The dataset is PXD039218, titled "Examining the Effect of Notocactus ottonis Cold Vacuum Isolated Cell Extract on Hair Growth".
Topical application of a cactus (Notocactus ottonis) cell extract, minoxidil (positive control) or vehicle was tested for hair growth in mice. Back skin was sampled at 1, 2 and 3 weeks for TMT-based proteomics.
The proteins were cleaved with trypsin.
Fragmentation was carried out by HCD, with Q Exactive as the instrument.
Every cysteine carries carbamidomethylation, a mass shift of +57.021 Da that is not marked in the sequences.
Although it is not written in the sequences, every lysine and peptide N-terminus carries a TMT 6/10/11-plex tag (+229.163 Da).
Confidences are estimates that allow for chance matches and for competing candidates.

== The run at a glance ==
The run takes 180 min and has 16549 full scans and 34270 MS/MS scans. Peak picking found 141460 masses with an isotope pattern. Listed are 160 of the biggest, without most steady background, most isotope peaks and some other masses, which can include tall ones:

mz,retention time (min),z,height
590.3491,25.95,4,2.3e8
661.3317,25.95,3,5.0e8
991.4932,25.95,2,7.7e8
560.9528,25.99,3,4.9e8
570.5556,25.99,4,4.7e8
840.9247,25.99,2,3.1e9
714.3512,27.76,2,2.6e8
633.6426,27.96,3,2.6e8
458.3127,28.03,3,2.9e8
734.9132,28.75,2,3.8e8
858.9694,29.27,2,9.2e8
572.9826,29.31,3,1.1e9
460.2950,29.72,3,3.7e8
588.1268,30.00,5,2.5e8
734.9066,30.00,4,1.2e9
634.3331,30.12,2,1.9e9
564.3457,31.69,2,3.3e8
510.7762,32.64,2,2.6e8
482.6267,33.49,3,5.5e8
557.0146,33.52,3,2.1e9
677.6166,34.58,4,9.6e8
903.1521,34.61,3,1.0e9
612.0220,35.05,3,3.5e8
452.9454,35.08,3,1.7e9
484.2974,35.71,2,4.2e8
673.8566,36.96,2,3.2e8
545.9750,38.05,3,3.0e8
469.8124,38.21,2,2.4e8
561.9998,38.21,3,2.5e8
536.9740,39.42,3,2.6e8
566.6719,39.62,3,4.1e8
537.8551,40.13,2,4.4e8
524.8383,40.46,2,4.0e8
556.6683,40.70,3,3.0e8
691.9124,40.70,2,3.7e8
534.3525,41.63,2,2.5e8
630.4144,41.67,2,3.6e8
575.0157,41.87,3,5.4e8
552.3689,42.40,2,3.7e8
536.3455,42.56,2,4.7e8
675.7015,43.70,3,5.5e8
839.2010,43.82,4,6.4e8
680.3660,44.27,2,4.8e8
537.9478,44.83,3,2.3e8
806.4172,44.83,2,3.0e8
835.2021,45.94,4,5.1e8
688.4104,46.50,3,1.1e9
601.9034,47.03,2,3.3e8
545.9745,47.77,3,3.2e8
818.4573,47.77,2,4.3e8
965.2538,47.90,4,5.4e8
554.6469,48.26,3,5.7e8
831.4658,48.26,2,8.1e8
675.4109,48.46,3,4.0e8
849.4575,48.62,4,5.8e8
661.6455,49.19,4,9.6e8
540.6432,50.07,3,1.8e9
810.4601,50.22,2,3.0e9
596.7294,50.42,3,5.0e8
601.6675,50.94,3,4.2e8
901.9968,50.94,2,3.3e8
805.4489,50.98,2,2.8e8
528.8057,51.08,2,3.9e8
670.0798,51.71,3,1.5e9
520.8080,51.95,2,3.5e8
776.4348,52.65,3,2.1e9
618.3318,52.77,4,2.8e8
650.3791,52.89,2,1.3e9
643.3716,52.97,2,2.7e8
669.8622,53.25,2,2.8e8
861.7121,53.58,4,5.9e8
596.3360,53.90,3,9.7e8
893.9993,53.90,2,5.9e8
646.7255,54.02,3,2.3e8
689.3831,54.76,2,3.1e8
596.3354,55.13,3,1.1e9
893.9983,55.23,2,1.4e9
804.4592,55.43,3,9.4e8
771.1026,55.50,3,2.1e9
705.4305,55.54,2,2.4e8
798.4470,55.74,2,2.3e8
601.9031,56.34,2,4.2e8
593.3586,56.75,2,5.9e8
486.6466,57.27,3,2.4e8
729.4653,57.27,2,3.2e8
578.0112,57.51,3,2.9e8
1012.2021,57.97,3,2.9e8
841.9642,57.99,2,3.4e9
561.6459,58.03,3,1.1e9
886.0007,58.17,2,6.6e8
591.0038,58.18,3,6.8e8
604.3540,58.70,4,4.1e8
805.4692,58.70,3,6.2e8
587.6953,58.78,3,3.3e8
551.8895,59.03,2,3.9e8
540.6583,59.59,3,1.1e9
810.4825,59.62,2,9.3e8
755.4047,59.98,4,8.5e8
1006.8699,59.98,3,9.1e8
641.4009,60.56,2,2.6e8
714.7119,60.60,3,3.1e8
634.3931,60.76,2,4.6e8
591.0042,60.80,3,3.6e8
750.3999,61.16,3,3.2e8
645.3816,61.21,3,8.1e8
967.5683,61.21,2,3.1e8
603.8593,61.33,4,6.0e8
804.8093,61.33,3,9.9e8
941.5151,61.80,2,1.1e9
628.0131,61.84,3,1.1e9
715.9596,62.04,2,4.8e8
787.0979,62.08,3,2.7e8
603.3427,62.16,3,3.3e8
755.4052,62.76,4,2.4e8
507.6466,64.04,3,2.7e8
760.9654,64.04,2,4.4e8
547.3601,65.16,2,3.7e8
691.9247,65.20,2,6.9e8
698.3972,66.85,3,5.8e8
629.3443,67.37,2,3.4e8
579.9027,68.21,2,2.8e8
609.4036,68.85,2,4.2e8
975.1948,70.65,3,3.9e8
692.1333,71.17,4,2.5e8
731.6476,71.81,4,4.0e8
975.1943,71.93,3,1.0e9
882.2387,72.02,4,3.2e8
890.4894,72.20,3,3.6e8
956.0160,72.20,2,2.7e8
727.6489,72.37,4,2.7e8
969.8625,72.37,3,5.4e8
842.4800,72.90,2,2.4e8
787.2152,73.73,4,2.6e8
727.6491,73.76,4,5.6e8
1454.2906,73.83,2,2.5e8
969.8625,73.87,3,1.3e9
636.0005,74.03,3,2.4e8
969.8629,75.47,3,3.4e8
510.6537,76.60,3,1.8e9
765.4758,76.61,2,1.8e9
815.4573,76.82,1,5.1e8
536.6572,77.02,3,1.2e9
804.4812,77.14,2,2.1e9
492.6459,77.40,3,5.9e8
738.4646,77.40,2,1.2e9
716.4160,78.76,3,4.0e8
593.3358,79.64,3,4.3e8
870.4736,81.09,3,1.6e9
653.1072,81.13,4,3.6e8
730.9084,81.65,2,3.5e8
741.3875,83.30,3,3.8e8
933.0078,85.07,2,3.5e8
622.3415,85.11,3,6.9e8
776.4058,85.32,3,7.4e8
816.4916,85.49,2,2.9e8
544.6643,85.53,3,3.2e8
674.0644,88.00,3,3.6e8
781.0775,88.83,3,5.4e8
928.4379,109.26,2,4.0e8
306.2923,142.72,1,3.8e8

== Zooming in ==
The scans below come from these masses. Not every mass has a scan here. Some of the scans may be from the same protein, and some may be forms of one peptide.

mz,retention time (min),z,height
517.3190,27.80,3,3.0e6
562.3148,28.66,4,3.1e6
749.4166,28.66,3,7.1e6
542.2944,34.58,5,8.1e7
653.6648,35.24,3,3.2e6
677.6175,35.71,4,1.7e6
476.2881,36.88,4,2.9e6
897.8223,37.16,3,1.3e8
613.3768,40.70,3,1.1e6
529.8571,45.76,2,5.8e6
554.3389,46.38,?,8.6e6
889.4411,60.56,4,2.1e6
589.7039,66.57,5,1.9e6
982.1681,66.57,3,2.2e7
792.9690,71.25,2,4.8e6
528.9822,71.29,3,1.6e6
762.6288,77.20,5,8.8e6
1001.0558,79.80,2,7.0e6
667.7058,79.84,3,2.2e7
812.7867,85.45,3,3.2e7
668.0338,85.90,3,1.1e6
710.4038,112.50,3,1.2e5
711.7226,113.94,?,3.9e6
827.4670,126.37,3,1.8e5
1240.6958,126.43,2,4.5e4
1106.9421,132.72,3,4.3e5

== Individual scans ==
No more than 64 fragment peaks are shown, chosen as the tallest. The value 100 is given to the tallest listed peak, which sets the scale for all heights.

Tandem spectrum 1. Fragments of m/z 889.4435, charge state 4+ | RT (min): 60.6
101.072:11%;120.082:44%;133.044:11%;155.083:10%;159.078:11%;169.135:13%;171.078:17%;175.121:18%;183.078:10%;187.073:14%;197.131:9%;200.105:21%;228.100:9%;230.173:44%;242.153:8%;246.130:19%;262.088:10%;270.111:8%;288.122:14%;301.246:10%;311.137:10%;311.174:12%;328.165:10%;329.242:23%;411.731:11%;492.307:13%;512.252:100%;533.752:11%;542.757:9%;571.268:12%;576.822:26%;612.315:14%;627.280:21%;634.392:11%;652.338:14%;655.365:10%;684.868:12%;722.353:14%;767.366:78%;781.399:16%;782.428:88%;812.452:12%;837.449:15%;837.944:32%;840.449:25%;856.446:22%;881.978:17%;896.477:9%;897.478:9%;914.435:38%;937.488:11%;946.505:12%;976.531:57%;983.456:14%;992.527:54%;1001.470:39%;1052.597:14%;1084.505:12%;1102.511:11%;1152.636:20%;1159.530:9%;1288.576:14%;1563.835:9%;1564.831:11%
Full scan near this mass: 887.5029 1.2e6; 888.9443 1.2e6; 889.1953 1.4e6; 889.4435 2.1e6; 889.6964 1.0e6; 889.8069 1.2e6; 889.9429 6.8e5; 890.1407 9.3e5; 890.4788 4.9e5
Annotated peaks:
y1	175.121
y4	512.252
y5	627.280
y8	1152.636
y8++	576.822
y12	1563.835
y12++	782.428
y14++	881.978
b1	329.242
b2	492.307
b3	652.338
b4	767.366
b5	914.435
b6	1001.470
b7	1102.511
b8	1159.530
b9	1288.576
y13-H2O++	837.449
y13-NH3++	837.944
y15-NH3++	937.488
b6-H2O	983.456
b7-H2O	1084.505
a1	301.246
int TG	159.078
int PV-CO	169.135
int GE	187.073
int PV	197.131
int QA	200.105
int IQ	242.153
int TC	262.088
int TGE-H2O	270.111
int TGE	288.122
int PVN	311.174
int QAQ	328.165
imm(Q)	101.072
imm(F)	120.082
imm(C(cam))	133.044
intact tag	230.173
y12 13C	1564.831
Leading candidate: VYCDFSTGETCIQAQPVNTPAKN[Deamidated]SYSR at M+2
Match confidence: 90%

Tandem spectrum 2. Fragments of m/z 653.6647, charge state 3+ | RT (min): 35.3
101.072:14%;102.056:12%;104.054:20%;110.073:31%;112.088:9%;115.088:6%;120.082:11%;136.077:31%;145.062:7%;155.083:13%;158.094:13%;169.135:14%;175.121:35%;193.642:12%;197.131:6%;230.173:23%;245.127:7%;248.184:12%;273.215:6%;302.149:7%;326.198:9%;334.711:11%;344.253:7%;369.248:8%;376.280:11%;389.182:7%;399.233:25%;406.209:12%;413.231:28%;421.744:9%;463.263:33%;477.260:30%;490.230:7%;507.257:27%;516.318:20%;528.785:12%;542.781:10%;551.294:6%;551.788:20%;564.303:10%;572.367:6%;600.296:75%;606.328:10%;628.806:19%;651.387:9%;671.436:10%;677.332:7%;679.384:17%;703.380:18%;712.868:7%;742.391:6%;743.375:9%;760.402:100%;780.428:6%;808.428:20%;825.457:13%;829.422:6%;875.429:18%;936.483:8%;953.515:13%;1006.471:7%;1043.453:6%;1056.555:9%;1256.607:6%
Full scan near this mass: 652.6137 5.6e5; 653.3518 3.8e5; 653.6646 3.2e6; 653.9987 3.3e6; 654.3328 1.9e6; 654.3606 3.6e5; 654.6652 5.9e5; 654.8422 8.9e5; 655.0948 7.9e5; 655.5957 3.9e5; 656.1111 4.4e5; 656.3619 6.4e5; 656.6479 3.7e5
Annotated peaks:
y1	175.121
y4	406.209
y5	507.257
y6	606.328
y7	703.380
y8	760.402
y9	875.429
y10	1006.471
b1++	193.642
b4	825.457
b4++	413.231
b5	953.515
b5++	477.260
b6++	542.781
b7++	600.296
b8	1256.607
b8++	628.806
b9++	677.332
y1-NH3	158.094
y2-NH3	245.127
y3-NH3	302.149
y4-NH3	389.182
y5-NH3	490.230
y8-H2O	742.391
y8-NH3	743.375
b2-NH3	516.318
b3-NH3	679.384
b4-NH3	808.428
b5-NH3	936.483
int SG	145.062
int GP	155.083
int PV-CO	169.135
int PV	197.131
imm(Q)	101.072
imm(E)	102.056
imm(M)	104.054
imm(R-NH3)	112.088
imm(F)	120.082
imm(Y)	136.077
intact tag	230.173
Leading candidate: RFYEQMN[Deamidated]GPVTSGSR
Match confidence: 99%

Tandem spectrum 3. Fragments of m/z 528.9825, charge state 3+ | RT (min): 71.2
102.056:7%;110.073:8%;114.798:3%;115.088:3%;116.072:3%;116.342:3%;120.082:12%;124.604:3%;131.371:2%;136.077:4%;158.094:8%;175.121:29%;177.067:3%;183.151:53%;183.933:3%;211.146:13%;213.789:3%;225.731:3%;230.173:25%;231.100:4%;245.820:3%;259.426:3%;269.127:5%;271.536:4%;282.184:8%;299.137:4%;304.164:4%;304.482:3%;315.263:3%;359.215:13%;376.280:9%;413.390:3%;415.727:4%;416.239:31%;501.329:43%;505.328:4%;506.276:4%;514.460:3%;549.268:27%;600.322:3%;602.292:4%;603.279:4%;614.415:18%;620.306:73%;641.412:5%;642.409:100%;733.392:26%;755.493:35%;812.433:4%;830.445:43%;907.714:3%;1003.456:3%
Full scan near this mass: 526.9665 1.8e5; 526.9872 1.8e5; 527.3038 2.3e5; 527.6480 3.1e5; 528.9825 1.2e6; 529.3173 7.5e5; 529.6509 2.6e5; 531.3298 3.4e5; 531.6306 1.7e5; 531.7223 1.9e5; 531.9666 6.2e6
Annotated peaks:
y1	175.121
y2	304.164
y5	549.268
y6	620.306
y7	733.392
y8	830.445
y8++	415.727
b1	359.215
b2	416.239
b4	642.409
b5	755.493
y1-NH3	158.094
y6-H2O	602.292
y6-NH3	603.279
y8-H2O	812.433
a3	501.329
a4	614.415
int LP-CO	183.151
int LP	211.146
int TE	231.100
int PIA	282.184
imm(E)	102.056
intact tag	230.173
Leading candidate: EGLILPIAGSTER
Match confidence: 99%

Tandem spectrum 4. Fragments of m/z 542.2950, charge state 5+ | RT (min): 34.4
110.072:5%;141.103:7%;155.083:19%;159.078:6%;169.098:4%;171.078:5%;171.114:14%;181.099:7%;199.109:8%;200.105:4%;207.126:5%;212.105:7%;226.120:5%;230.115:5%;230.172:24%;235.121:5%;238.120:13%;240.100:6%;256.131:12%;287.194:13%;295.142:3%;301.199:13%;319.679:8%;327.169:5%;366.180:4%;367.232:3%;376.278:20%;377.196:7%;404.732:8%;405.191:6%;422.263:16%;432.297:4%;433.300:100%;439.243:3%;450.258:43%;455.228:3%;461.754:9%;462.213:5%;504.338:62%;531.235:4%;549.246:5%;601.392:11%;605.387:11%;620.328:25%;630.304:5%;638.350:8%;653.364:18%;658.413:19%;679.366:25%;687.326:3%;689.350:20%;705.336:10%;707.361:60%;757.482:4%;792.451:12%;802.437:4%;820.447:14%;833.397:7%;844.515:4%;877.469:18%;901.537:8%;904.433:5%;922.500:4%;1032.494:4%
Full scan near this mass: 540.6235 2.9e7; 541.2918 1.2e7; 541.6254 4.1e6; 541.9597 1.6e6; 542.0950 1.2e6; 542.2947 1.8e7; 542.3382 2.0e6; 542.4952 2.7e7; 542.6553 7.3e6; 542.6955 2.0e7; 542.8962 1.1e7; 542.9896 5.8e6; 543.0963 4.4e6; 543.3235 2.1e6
Annotated peaks:
y1	376.278
y2	433.300
y3	504.338
y4	601.392
y4++	301.199
y5	658.413
y6	757.482
y7	844.515
y8	901.537
y12++	653.364
b1	287.194
b2	450.258
b4	620.328
b5	707.361
b6	820.447
b7	877.469
b5-H2O	689.350
b6-H2O	802.437
a2	422.263
a5	679.366
a6	792.451
int PA-CO	141.103
int GP	155.083
int TG	159.078
int PA	169.098
int P[Oxidation]G	171.078
int IG	171.114
int PT-H2O	181.099
int PT	199.109
int GAA	200.105
int PH-CO	207.126
int TGA-H2O	212.105
int GPA	226.120
int TGA	230.115
int PH	235.121
int GPT-H2O	238.120
int GPT	256.131
int PTGA	327.169
int P[Oxidation]GPH	405.191
int PTGAAG	455.228
int P[Oxidation]GPHG	462.213
int P[Oxidation]GPHGS	549.246
imm(H)	110.072
intact tag	230.172
Leading candidate: GYP[Oxidation]GSIGPTGAAGAP[Oxidation]GPHGSVGPAGK
Match confidence: 70%

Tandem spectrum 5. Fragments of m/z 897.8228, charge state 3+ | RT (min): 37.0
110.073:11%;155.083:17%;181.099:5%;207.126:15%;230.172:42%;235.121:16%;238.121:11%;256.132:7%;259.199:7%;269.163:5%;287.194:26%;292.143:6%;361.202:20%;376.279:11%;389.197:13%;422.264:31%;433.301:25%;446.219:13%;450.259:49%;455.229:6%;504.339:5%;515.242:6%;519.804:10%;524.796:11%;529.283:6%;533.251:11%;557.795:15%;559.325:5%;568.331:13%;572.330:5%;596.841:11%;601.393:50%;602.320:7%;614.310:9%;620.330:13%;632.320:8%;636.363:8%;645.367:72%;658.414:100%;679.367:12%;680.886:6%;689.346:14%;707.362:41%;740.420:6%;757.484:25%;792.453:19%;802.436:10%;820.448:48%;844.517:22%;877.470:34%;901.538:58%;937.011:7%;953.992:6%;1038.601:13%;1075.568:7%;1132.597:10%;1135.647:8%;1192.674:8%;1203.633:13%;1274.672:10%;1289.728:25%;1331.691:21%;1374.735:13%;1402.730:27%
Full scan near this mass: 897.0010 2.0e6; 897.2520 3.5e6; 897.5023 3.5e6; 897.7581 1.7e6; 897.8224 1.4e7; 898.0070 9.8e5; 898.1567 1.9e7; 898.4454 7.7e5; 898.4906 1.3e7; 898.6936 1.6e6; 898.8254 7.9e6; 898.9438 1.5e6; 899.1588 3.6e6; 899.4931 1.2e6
Annotated peaks:
y1	376.279
y2	433.301
y3	504.339
y4	601.393
y5	658.414
y6	757.484
y7	844.517
y8	901.538
y9	1038.601
y9++	519.804
y10	1135.647
y10++	568.331
y11	1192.674
y11++	596.841
y12	1289.728
y12++	645.367
y13++	680.886
b1	287.194
b2	450.259
b4	620.330
b5	707.362
b6	820.448
b7	877.470
b9	1075.568
b10	1132.597
b11	1203.633
b12	1274.672
b13	1331.691
b14	1402.730
y10-H2O++	559.325
y12-H2O++	636.363
b4-H2O	602.320
b5-H2O	689.346
b6-H2O	802.436
a1	259.199
a2	422.264
a5	679.367
a6	792.453
a14	1374.735
int GP	155.083
int PH-CO	207.126
int PH	235.121
int GPT-H2O	238.121
int GPT	256.132
int GPH	292.143
int PGPH	389.197
int PGPHG	446.219
int PTGAAG	455.229
int PGPHGS	533.251
imm(H)	110.073
intact tag	230.172
Leading candidate: GYP[Oxidation]GSIGPTGAAGAPGPHGSVGPAGK
Match confidence: 75%

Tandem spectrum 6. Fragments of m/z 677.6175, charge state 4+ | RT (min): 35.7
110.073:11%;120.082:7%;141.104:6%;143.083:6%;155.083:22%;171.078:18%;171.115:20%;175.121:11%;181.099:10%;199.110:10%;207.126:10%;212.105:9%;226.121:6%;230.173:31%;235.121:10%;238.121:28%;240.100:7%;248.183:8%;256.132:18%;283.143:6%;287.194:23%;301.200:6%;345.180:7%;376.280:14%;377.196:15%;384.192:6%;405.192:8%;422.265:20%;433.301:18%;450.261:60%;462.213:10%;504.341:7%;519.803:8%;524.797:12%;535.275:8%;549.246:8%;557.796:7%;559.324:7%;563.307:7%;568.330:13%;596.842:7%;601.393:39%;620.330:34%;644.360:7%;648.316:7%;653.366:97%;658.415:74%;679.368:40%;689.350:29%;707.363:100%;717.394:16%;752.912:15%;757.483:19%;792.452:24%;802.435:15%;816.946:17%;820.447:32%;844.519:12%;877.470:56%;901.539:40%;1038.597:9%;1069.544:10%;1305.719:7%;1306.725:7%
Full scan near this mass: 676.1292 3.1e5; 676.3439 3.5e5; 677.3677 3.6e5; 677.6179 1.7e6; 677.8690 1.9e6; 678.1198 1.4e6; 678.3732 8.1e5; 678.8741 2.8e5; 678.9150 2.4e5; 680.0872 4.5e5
Annotated peaks:
y1	376.280
y2	433.301
y3	504.341
y4	601.393
y4++	301.200
y5	658.415
y6	757.483
y7	844.519
y8	901.539
y9	1038.597
y9++	519.803
y10++	568.330
y11++	596.842
y12	1305.719
y12++	653.366
y14++	717.394
y15++	752.912
y17++	816.946
b1	287.194
b2	450.261
b3	563.307
b4	620.330
b5	707.363
b6	820.447
b7	877.470
y10-H2O++	559.324
y12-H2O++	644.360
b5-H2O	689.350
b6-H2O	802.435
a2	422.265
a5	679.368
a6	792.452
int AA	143.083
int GP	155.083
int P[Oxidation]G	171.078
int IG	171.115
int PT-H2O	181.099
int PT	199.110
int PH-CO	207.126
int GPA	226.121
int PH	235.121
int GPT-H2O	238.121
int GPT	256.132
int GPAG	283.143
int P[Oxidation]GPH	405.192
int P[Oxidation]GPHG	462.213
int P[Oxidation]GPHGS	549.246
imm(H)	110.073
intact tag	230.173
y12 13C	1306.725
Leading candidate: GYP[Oxidation]GSIGPTGAAGAP[Oxidation]GPHGSVGPAGK
Match confidence: 90%

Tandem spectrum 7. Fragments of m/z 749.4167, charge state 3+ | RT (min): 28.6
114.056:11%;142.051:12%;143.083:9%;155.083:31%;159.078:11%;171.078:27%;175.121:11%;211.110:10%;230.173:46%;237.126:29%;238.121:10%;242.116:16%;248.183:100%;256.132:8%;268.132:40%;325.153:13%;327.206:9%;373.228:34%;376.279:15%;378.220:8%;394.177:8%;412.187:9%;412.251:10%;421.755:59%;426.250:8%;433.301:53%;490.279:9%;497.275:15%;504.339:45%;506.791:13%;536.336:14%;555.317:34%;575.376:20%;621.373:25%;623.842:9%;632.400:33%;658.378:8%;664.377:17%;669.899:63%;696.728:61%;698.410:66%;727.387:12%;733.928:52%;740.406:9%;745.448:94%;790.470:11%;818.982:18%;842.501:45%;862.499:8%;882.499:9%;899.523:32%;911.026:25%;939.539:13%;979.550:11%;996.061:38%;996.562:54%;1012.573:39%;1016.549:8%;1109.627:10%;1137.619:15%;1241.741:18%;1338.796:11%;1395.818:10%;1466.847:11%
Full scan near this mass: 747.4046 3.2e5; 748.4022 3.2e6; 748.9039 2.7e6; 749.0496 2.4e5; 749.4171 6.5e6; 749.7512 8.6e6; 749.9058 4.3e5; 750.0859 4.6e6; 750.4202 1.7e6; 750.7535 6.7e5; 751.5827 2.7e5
Annotated peaks:
y1	376.279
y2	433.301
y3	504.339
y4	575.376
y5	632.400
y6	745.448
y6++	373.228
y7	842.501
y7++	421.755
y8	899.523
y9	1012.573
y9++	506.791
y10	1109.627
y10++	555.317
b11	1137.619
y8-NH3	882.499
int GPS	242.116
int GPP[Oxidation]	268.132
int GPP[Oxidation]G	325.153
int P[Oxidation]GPSG	412.187
intact tag	230.173
Leading candidate: TGPP[Oxidation]GPSGIAGPP[Oxidation]GPP[Oxidation]GAAGK
Match confidence: 60%
Next best: TGPPGP[Oxidation]SGIAGPP[Oxidation]GPP[Oxidation]GAAGK (prob. 10%)
Localization is not certain.

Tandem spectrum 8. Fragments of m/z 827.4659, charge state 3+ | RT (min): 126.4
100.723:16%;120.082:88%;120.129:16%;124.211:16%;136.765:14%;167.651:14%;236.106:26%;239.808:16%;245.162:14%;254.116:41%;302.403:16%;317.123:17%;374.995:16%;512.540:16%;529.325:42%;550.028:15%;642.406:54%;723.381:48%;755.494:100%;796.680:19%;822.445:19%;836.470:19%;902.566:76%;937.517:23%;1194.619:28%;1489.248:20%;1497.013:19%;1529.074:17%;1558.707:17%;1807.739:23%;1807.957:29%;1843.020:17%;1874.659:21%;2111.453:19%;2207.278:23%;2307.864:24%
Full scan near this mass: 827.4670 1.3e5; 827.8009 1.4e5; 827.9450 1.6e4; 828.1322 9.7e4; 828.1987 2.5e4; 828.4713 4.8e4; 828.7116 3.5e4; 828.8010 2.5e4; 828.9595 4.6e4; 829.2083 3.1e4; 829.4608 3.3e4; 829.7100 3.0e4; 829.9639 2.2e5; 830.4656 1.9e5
Annotated peaks:
y7	723.381
y8	836.470
y9	937.517
y12	1194.619
b3	529.325
b4	642.406
b5	755.494
b6	902.566
imm(F)	120.082
Leading candidate: LGELLFPSSLAGETLGSFSGLR
Match confidence: 90%

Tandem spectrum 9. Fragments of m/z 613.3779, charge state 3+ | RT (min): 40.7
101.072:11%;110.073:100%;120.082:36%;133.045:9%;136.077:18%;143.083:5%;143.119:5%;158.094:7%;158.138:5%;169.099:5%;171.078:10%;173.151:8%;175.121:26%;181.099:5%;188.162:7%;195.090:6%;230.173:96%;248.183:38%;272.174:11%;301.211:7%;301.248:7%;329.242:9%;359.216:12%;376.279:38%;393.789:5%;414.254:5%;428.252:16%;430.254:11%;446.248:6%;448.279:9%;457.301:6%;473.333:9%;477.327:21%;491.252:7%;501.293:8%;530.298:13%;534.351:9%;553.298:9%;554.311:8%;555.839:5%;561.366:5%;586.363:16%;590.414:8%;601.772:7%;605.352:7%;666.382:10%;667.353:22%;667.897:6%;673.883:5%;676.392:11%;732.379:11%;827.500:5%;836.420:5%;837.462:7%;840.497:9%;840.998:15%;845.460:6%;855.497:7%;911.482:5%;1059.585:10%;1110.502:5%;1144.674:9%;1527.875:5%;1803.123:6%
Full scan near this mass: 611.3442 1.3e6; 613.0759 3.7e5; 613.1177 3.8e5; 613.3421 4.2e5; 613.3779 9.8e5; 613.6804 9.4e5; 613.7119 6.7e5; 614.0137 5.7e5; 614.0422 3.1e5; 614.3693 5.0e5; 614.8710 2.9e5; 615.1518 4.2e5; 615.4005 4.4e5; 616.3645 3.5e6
Annotated peaks:
y1	376.279
y5	911.482
b1	329.242
b2	457.301
b6++	586.363
b7++	667.897
a1	301.248
imm(Q)	101.072
imm(Y)	136.077
intact tag	230.173
Leading candidate: VQKLEDYQK
Match confidence: 80%
Further peaks fit a co-eluting peptide: AFIDCCNHITK (3+, m/z 612.99): b2 448.279, y2 477.327, b3 561.366, y3 590.414, b4 676.392, b5 836.420, b7 1110.502

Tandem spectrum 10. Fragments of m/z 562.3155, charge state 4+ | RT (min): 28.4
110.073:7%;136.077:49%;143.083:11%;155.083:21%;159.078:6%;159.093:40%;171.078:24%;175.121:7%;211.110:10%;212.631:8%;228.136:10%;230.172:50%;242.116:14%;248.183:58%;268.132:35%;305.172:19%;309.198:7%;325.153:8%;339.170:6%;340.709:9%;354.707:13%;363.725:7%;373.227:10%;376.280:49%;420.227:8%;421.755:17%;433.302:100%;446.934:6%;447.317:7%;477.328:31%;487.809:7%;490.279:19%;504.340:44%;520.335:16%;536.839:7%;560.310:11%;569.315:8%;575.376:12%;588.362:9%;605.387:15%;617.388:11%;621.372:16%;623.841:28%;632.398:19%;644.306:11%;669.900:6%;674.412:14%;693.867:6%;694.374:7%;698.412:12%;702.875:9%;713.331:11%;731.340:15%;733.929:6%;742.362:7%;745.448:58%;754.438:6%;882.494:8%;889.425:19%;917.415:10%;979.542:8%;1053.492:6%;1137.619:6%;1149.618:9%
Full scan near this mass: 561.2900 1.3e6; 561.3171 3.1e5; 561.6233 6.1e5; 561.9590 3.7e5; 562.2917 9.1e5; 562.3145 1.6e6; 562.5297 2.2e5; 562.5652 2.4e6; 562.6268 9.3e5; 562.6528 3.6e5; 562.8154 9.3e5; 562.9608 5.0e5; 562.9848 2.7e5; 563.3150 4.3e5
Annotated peaks:
y1	376.280
y2	433.302
y3	504.340
y4	575.376
y5	632.398
y6	745.448
y6++	373.227
y7++	421.755
b11	1137.619
y8-NH3	882.494
y11-NH3	1149.618
int GPS	242.116
int GPP[Oxidation]	268.132
int GPP[Oxidation]G	325.153
int AGPP[Oxidation]	339.170
intact tag	230.172
Leading candidate: TGPP[Oxidation]GPSGIAGPP[Oxidation]GPP[Oxidation]GAAGK
Match confidence: 30%

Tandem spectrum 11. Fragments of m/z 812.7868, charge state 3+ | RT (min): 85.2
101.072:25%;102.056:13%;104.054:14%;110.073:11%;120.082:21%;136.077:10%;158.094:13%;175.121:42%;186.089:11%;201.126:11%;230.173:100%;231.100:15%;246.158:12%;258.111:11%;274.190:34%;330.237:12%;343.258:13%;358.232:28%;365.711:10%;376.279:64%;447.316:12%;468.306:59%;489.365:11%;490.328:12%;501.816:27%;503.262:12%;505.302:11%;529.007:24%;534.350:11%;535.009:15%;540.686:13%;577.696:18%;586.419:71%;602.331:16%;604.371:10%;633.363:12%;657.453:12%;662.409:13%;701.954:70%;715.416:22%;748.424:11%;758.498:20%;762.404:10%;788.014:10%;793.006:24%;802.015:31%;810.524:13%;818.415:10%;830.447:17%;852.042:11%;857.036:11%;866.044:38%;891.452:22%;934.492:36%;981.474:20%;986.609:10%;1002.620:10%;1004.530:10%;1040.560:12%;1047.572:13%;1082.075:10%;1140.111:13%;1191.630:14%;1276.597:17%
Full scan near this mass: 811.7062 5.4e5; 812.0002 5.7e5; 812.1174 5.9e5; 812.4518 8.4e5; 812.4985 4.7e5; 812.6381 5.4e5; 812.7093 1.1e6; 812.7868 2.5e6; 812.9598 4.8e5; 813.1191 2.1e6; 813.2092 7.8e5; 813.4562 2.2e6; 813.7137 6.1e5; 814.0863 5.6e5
Annotated peaks:
y1	175.121
y2	274.190
y6	1002.620
y6++	501.816
b1	358.232
b2	505.302
b3	633.363
b4	762.404
b5	891.452
b6	1004.530
b14++	1082.075
y1-NH3	158.094
a1	330.237
imm(Q)	101.072
imm(E)	102.056
imm(M)	104.054
imm(F)	120.082
intact tag	230.173
Leading candidate: QFQEELAIMDKEIEVR
Match confidence: 99%

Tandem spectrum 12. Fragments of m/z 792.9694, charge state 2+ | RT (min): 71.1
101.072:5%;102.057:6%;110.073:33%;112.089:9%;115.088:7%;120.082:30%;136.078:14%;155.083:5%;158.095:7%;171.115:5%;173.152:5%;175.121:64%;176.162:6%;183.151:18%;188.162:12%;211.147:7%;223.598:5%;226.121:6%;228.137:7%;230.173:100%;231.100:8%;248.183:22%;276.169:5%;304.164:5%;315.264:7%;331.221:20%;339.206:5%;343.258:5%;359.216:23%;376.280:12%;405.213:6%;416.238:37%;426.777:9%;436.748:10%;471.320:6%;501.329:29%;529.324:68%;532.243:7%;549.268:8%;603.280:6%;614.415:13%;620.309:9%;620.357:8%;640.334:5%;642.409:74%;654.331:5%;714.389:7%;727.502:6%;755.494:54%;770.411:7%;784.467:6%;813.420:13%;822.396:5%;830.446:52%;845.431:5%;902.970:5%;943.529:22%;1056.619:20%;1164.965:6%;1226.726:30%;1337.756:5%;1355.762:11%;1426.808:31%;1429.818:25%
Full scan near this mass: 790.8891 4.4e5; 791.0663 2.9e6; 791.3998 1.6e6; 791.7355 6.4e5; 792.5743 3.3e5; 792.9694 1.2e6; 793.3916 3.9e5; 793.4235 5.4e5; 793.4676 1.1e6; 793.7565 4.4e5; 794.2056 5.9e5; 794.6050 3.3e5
The same neutral mass as scan 3, in a different charge state and at about the same time. Recurring here: that scan's b2, b4, b5, y1, y2, y5, y6 and y8.
Annotated peaks:
y1	175.121
y2	304.164
y3	405.213
y5	549.268
y6	620.309
y8	830.446
y9	943.529
y10	1056.619
y12	1226.726
b1	359.216
b2	416.238
b3	529.324
b4	642.409
b5	755.494
y1-NH3	158.095
y5-NH3	532.243
y6-NH3	603.280
y8-NH3	813.420
a1	331.221
a3	501.329
a4	614.415
a5	727.502
int GL	171.115
int LP-CO	183.151
int LP	211.147
int TE	231.100
int PIAG	339.206
imm(E)	102.057
imm(R-NH3)	112.089
intact tag	230.173
Leading candidate: EGLILPIAGSTER
Match confidence: 99%

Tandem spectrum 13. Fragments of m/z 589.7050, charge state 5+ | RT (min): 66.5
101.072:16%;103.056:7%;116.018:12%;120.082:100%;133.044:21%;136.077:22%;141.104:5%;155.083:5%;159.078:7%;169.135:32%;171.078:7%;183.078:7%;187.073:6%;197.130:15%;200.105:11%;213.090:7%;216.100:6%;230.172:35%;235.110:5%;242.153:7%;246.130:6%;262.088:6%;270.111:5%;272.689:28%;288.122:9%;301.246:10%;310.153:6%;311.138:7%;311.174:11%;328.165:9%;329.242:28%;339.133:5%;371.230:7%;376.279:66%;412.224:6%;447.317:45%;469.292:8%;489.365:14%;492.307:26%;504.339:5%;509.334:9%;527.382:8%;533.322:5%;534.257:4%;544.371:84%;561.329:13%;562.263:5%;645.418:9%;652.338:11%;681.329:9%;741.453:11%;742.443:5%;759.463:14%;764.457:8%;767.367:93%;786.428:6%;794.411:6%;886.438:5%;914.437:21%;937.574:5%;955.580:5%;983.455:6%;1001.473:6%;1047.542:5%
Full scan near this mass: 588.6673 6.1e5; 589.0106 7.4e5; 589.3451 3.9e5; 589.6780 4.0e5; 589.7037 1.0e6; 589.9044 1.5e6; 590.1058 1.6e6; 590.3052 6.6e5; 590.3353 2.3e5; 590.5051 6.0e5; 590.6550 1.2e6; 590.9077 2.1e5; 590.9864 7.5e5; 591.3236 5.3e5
Annotated peaks:
y1	376.279
y2	447.317
y3	544.371
y3++	272.689
y4	645.418
y5	759.463
y7	955.580
b1	329.242
b2	492.307
b3	652.338
b4	767.367
b5	914.437
b6	1001.473
y5-H2O	741.453
y5-NH3	742.443
y5-H2O++	371.230
y7-H2O	937.574
y7-H2O++	469.292
y8-H2O++	533.322
b6-H2O	983.455
a1	301.246
a5	886.438
int TG	159.078
int PV-CO	169.135
int GE	187.073
int PV	197.130
int QA	200.105
int NT	216.100
int FS	235.110
int IQ	242.153
int TC	262.088
int TGE-H2O	270.111
int TGE	288.122
int PVN	311.174
int QAQ	328.165
int PVNT	412.224
imm(Q)	101.072
imm(F)	120.082
imm(C(cam))	133.044
imm(Y)	136.077
intact tag	230.172
Leading candidate: VYCDFSTGETCIQAQPVNTPAK
Match confidence: 99%

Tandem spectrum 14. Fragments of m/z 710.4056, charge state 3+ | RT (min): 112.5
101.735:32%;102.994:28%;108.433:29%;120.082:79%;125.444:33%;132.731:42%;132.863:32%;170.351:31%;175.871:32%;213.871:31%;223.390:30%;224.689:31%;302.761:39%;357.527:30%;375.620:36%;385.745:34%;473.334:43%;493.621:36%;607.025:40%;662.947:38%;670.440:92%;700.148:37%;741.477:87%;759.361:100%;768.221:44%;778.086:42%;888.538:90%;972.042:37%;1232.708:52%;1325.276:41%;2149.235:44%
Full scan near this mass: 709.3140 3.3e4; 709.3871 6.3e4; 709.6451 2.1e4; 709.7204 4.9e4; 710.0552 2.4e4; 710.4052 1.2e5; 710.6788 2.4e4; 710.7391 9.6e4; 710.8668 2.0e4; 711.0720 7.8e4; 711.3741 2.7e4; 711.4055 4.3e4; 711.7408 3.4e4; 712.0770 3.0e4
Annotated peaks:
y6	759.361
b4	670.440
b5	741.477
b6	888.538
imm(F)	120.082
Leading candidate: LIVDAFLQQLPNCVNR
Match confidence: 90%

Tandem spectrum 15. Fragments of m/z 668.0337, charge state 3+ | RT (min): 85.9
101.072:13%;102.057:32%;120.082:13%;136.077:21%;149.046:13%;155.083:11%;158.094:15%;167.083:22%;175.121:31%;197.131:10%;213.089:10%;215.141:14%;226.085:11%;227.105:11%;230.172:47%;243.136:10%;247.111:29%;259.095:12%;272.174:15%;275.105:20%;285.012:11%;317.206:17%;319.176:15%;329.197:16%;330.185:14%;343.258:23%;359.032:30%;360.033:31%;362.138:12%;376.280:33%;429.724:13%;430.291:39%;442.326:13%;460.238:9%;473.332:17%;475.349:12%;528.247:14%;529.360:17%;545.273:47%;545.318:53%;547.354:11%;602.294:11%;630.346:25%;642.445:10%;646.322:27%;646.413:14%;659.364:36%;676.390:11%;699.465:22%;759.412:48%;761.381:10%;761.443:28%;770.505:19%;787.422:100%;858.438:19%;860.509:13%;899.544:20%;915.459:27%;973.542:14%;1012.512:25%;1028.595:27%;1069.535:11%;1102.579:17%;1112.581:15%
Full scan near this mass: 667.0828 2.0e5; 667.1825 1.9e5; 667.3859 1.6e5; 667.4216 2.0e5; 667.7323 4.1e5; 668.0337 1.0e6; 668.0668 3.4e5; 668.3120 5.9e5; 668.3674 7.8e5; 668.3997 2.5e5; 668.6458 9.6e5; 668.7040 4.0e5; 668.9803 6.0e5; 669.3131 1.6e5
Annotated peaks:
y1	175.121
y3	319.176
y5	545.273
y6	646.322
y7	759.412
y9	973.542
y10	1102.579
b1	317.206
b2	430.291
b3	545.318
b4	659.364
b5	787.422
y1-NH3	158.094
y5-NH3	528.247
b8-H2O	1112.581
imm(Q)	101.072
imm(E)	102.057
intact tag	230.172
Leading candidate: SLN[Deamidated]NQIETLLTPEGSR
Match confidence: 95%

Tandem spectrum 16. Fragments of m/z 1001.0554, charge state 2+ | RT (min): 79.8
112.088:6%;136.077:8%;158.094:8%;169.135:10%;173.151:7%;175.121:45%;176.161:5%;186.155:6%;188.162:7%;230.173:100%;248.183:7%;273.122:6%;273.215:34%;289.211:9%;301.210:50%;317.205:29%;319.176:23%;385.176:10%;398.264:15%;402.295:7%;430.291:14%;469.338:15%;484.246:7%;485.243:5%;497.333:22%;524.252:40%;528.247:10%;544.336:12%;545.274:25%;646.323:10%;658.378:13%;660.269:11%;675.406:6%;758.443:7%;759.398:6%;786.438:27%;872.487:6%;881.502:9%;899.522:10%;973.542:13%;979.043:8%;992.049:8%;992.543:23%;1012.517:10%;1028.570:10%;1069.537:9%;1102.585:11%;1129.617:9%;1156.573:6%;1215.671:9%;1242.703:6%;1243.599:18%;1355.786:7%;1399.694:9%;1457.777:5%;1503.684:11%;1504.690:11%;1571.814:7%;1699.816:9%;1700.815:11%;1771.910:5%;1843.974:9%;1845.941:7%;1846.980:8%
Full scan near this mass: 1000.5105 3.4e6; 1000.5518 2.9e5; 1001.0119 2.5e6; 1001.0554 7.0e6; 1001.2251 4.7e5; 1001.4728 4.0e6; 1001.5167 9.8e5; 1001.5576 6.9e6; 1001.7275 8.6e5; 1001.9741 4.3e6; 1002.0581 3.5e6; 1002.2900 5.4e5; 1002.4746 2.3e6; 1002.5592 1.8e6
Against scan 15, this peptide measures about 0.98 Da lighter. The peaks in common include that scan's b1, b2, y1, y3, y5, y6, y9 and y10. Shifted by that mass: scan 15's b3 to 544.336, b4 to 658.378, b5 to 786.438.
Annotated peaks:
y1	175.121
y3	319.176
y5	545.274
y6	646.323
y8	872.487
y9	973.542
y10	1102.585
y11	1215.671
y13	1457.777
y14	1571.814
b1	317.205
b2	430.291
b3	544.336
b4	658.378
b5	786.438
b6	899.522
b7	1028.570
b8	1129.617
b9	1242.703
b10	1355.786
y1-NH3	158.094
y5-NH3	528.247
a1	289.211
a2	402.295
a5	758.443
parent-H2O++	992.049
parent-NH3++	992.543
int TPEG	385.176
int NQIE	485.243
imm(R-NH3)	112.088
intact tag	230.173
Leading candidate: SLNNQIETLLTPEGSR
Match confidence: 99%
Further peaks fit a co-eluting peptide: APVPTGEVYFADSFDR (2+, m/z 1000.51): b2 398.264, b3 497.333, y4 524.252, b7 881.502, y13 1503.684, y15 1699.816

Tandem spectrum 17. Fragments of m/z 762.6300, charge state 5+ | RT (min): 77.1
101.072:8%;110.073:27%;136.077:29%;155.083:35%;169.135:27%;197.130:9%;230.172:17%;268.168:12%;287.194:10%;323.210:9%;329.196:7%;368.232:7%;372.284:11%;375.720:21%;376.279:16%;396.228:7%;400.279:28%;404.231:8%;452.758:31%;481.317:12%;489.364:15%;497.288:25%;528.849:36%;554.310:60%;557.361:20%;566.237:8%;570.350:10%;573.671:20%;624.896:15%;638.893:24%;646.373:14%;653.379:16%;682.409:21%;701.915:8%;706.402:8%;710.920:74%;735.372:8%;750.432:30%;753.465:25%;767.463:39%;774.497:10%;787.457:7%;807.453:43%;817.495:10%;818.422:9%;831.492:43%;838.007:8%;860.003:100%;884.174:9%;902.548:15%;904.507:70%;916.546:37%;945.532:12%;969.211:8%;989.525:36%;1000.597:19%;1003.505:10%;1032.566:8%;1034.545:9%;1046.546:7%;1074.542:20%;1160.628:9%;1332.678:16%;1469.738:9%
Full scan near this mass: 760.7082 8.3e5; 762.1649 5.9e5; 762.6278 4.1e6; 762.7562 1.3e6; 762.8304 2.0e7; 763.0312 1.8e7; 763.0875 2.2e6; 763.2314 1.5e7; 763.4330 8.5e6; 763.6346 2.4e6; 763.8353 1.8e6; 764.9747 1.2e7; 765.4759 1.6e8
Annotated peaks: none made
Leading candidate: none found

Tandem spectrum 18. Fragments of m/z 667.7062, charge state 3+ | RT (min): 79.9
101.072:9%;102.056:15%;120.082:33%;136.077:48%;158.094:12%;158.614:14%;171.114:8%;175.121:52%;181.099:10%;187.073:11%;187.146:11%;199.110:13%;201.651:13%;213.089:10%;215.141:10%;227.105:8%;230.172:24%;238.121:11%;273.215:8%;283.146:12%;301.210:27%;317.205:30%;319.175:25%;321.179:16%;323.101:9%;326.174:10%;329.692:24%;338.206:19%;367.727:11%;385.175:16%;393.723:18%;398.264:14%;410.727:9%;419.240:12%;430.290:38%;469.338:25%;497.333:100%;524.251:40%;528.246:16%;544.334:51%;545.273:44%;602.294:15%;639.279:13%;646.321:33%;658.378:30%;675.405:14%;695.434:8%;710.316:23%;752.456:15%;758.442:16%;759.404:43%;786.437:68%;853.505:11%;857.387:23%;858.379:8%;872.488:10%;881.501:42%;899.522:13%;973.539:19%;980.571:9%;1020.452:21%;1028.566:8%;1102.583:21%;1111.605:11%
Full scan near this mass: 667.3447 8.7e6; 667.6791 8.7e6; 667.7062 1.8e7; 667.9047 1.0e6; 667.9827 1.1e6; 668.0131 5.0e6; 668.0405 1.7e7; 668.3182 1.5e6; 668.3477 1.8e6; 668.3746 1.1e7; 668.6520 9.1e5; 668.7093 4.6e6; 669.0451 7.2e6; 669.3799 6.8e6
Same neutral mass as scan 16, at another charge and at about the same time. Recurring here: that scan's b7, y1, y3, y5, y6, y8, y9 and y10.
Annotated peaks:
y1	175.121
y3	319.175
y5	545.273
y6	646.321
y7	759.404
y8	872.488
y9	973.539
y10	1102.583
b1	317.205
b2	430.290
b3	544.334
b4	658.378
b5	786.437
b6	899.522
b7	1028.566
y1-NH3	158.094
y5-NH3	528.246
b8-H2O	1111.605
a5	758.442
int TP-CO	171.114
int TP-H2O	181.099
int EG	187.073
int TL-CO	187.146
int TP	199.110
int TL	215.141
int PE	227.105
int TPEG	385.175
imm(Q)	101.072
imm(E)	102.056
intact tag	230.172
Leading candidate: SLNNQIETLLTPEGSR
Match confidence: 99%
Further peaks fit a co-eluting peptide: APVPTGEVYFADSFDR (3+, m/z 667.34): b2 398.264, b3 497.333, y4 524.251, y5 639.279, b5 695.434, y6 710.316, b6 752.456, y7 857.387, b7 881.501, b8 980.571, y8 1020.452

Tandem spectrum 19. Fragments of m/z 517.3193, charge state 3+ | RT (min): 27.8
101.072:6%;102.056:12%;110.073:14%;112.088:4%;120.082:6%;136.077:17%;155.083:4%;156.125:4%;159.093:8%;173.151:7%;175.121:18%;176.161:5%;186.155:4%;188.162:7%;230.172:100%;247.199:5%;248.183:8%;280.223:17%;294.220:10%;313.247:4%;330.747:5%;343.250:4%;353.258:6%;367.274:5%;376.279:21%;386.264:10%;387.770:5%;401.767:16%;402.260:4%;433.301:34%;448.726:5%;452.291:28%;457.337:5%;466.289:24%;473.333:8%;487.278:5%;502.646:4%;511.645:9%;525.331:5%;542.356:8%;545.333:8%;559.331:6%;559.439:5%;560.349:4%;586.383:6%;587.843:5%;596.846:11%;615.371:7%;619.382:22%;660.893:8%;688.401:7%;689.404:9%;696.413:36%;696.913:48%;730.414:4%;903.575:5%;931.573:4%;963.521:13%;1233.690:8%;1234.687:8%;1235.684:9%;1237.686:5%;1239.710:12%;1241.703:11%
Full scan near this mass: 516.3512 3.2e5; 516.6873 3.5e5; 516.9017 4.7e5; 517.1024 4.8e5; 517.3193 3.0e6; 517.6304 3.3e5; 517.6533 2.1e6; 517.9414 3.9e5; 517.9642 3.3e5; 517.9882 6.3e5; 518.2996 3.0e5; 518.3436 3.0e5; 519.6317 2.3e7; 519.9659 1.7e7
Annotated peaks:
y1	376.279
y2	433.301
y3	619.382
y6	963.521
b1++	294.220
b3++	401.767
b4	931.573
b4++	466.289
b5++	559.331
b6++	587.843
y4-H2O	730.414
a1	559.439
a4	903.575
parent-NH3+++	511.645
imm(E)	102.056
imm(W)	159.093
intact tag	230.172
Leading candidate: KTNEWGK
Match confidence: 98%

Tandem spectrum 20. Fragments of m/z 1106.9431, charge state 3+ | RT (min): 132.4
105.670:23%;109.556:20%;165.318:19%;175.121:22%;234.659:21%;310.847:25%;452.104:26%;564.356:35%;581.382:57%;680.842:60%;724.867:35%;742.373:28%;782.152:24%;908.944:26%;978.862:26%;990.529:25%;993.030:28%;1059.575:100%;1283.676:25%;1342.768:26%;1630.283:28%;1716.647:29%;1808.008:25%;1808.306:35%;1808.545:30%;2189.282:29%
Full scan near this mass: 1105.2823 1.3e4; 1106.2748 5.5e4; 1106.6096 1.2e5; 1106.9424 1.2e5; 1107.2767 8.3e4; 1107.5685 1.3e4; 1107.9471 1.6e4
Annotated peaks: none made
Leading candidate: unassigned

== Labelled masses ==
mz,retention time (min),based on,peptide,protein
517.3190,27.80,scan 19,KTNEWGK,Col1a2
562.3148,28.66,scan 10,TGPP[Oxidation]GPSGIAGPP[Oxidation]GPP[Oxidation]GAAGK (only a guess),"Col1a2, if the peptide is right"
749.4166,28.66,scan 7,TGPP[Oxidation]GPSGIAGPP[Oxidation]GPP[Oxidation]GAAGK (uncertain),"Col1a2, if the peptide is right"
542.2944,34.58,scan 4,GYP[Oxidation]GSIGPTGAAGAP[Oxidation]GPHGSVGPAGK (uncertain),"Col1a2, if the peptide is right"
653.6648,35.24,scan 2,RFYEQMN[Deamidated]GPVTSGSR,Eef1d
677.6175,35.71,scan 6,GYP[Oxidation]GSIGPTGAAGAP[Oxidation]GPHGSVGPAGK,Col1a2
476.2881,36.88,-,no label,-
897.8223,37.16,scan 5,GYP[Oxidation]GSIGPTGAAGAPGPHGSVGPAGK (uncertain),"Col1a2, if the peptide is right"
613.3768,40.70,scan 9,VQKLEDYQK (uncertain),"Alox12e, if the peptide is right"
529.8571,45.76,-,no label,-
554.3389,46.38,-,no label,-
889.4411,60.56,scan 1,VYCDFSTGETCIQAQPVNTPAKN[Deamidated]SYSR at M+2,Col1a2
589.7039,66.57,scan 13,VYCDFSTGETCIQAQPVNTPAK,Col1a2
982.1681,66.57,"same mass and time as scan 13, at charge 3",VYCDFSTGETCIQAQPVNTPAK,Col1a2
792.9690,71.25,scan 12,EGLILPIAGSTER,Alox12e
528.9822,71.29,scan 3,EGLILPIAGSTER,Alox12e
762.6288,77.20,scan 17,no label,-
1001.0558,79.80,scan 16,SLNNQIETLLTPEGSR,Col1a2
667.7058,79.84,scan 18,SLNNQIETLLTPEGSR,Col1a2
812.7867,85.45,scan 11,QFQEELAIMDKEIEVR,Alox12e
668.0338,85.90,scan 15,SLN[Deamidated]NQIETLLTPEGSR,Col1a2
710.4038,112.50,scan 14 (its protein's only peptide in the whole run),LIVDAFLQQLPNCVNR,Upf2 (rests on one peptide)
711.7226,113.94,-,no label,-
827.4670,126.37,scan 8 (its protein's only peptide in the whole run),LGELLFPSSLAGETLGSFSGLR,Nup214 (rests on one peptide)
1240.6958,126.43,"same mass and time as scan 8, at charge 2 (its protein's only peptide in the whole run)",LGELLFPSSLAGETLGSFSGLR,Nup214 (rests on one peptide)
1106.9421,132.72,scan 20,no label,-

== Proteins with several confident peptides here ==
- Scans 1, 6, 13, 15, 16, 18 and 19: 5 peptides of Collagen alpha-2(I) chain (Col1a2, Q01149, Mus musculus). These scans cover residues 955-980, 1147-1162, 1199-1225 and 1326-1332 of its 1372 residues. Scans 4, 5, 7 and 10 may belong here too.
- Scans 3, 11 and 12: 2 peptides of Polyunsaturated fatty acid (12S)/(13S)-lipoxygenase, epidermal-type (Alox12e, P55249, Mus musculus). These scans cover residues 146-158 and 625-640 of its 662 residues. Scan 9 may belong here too.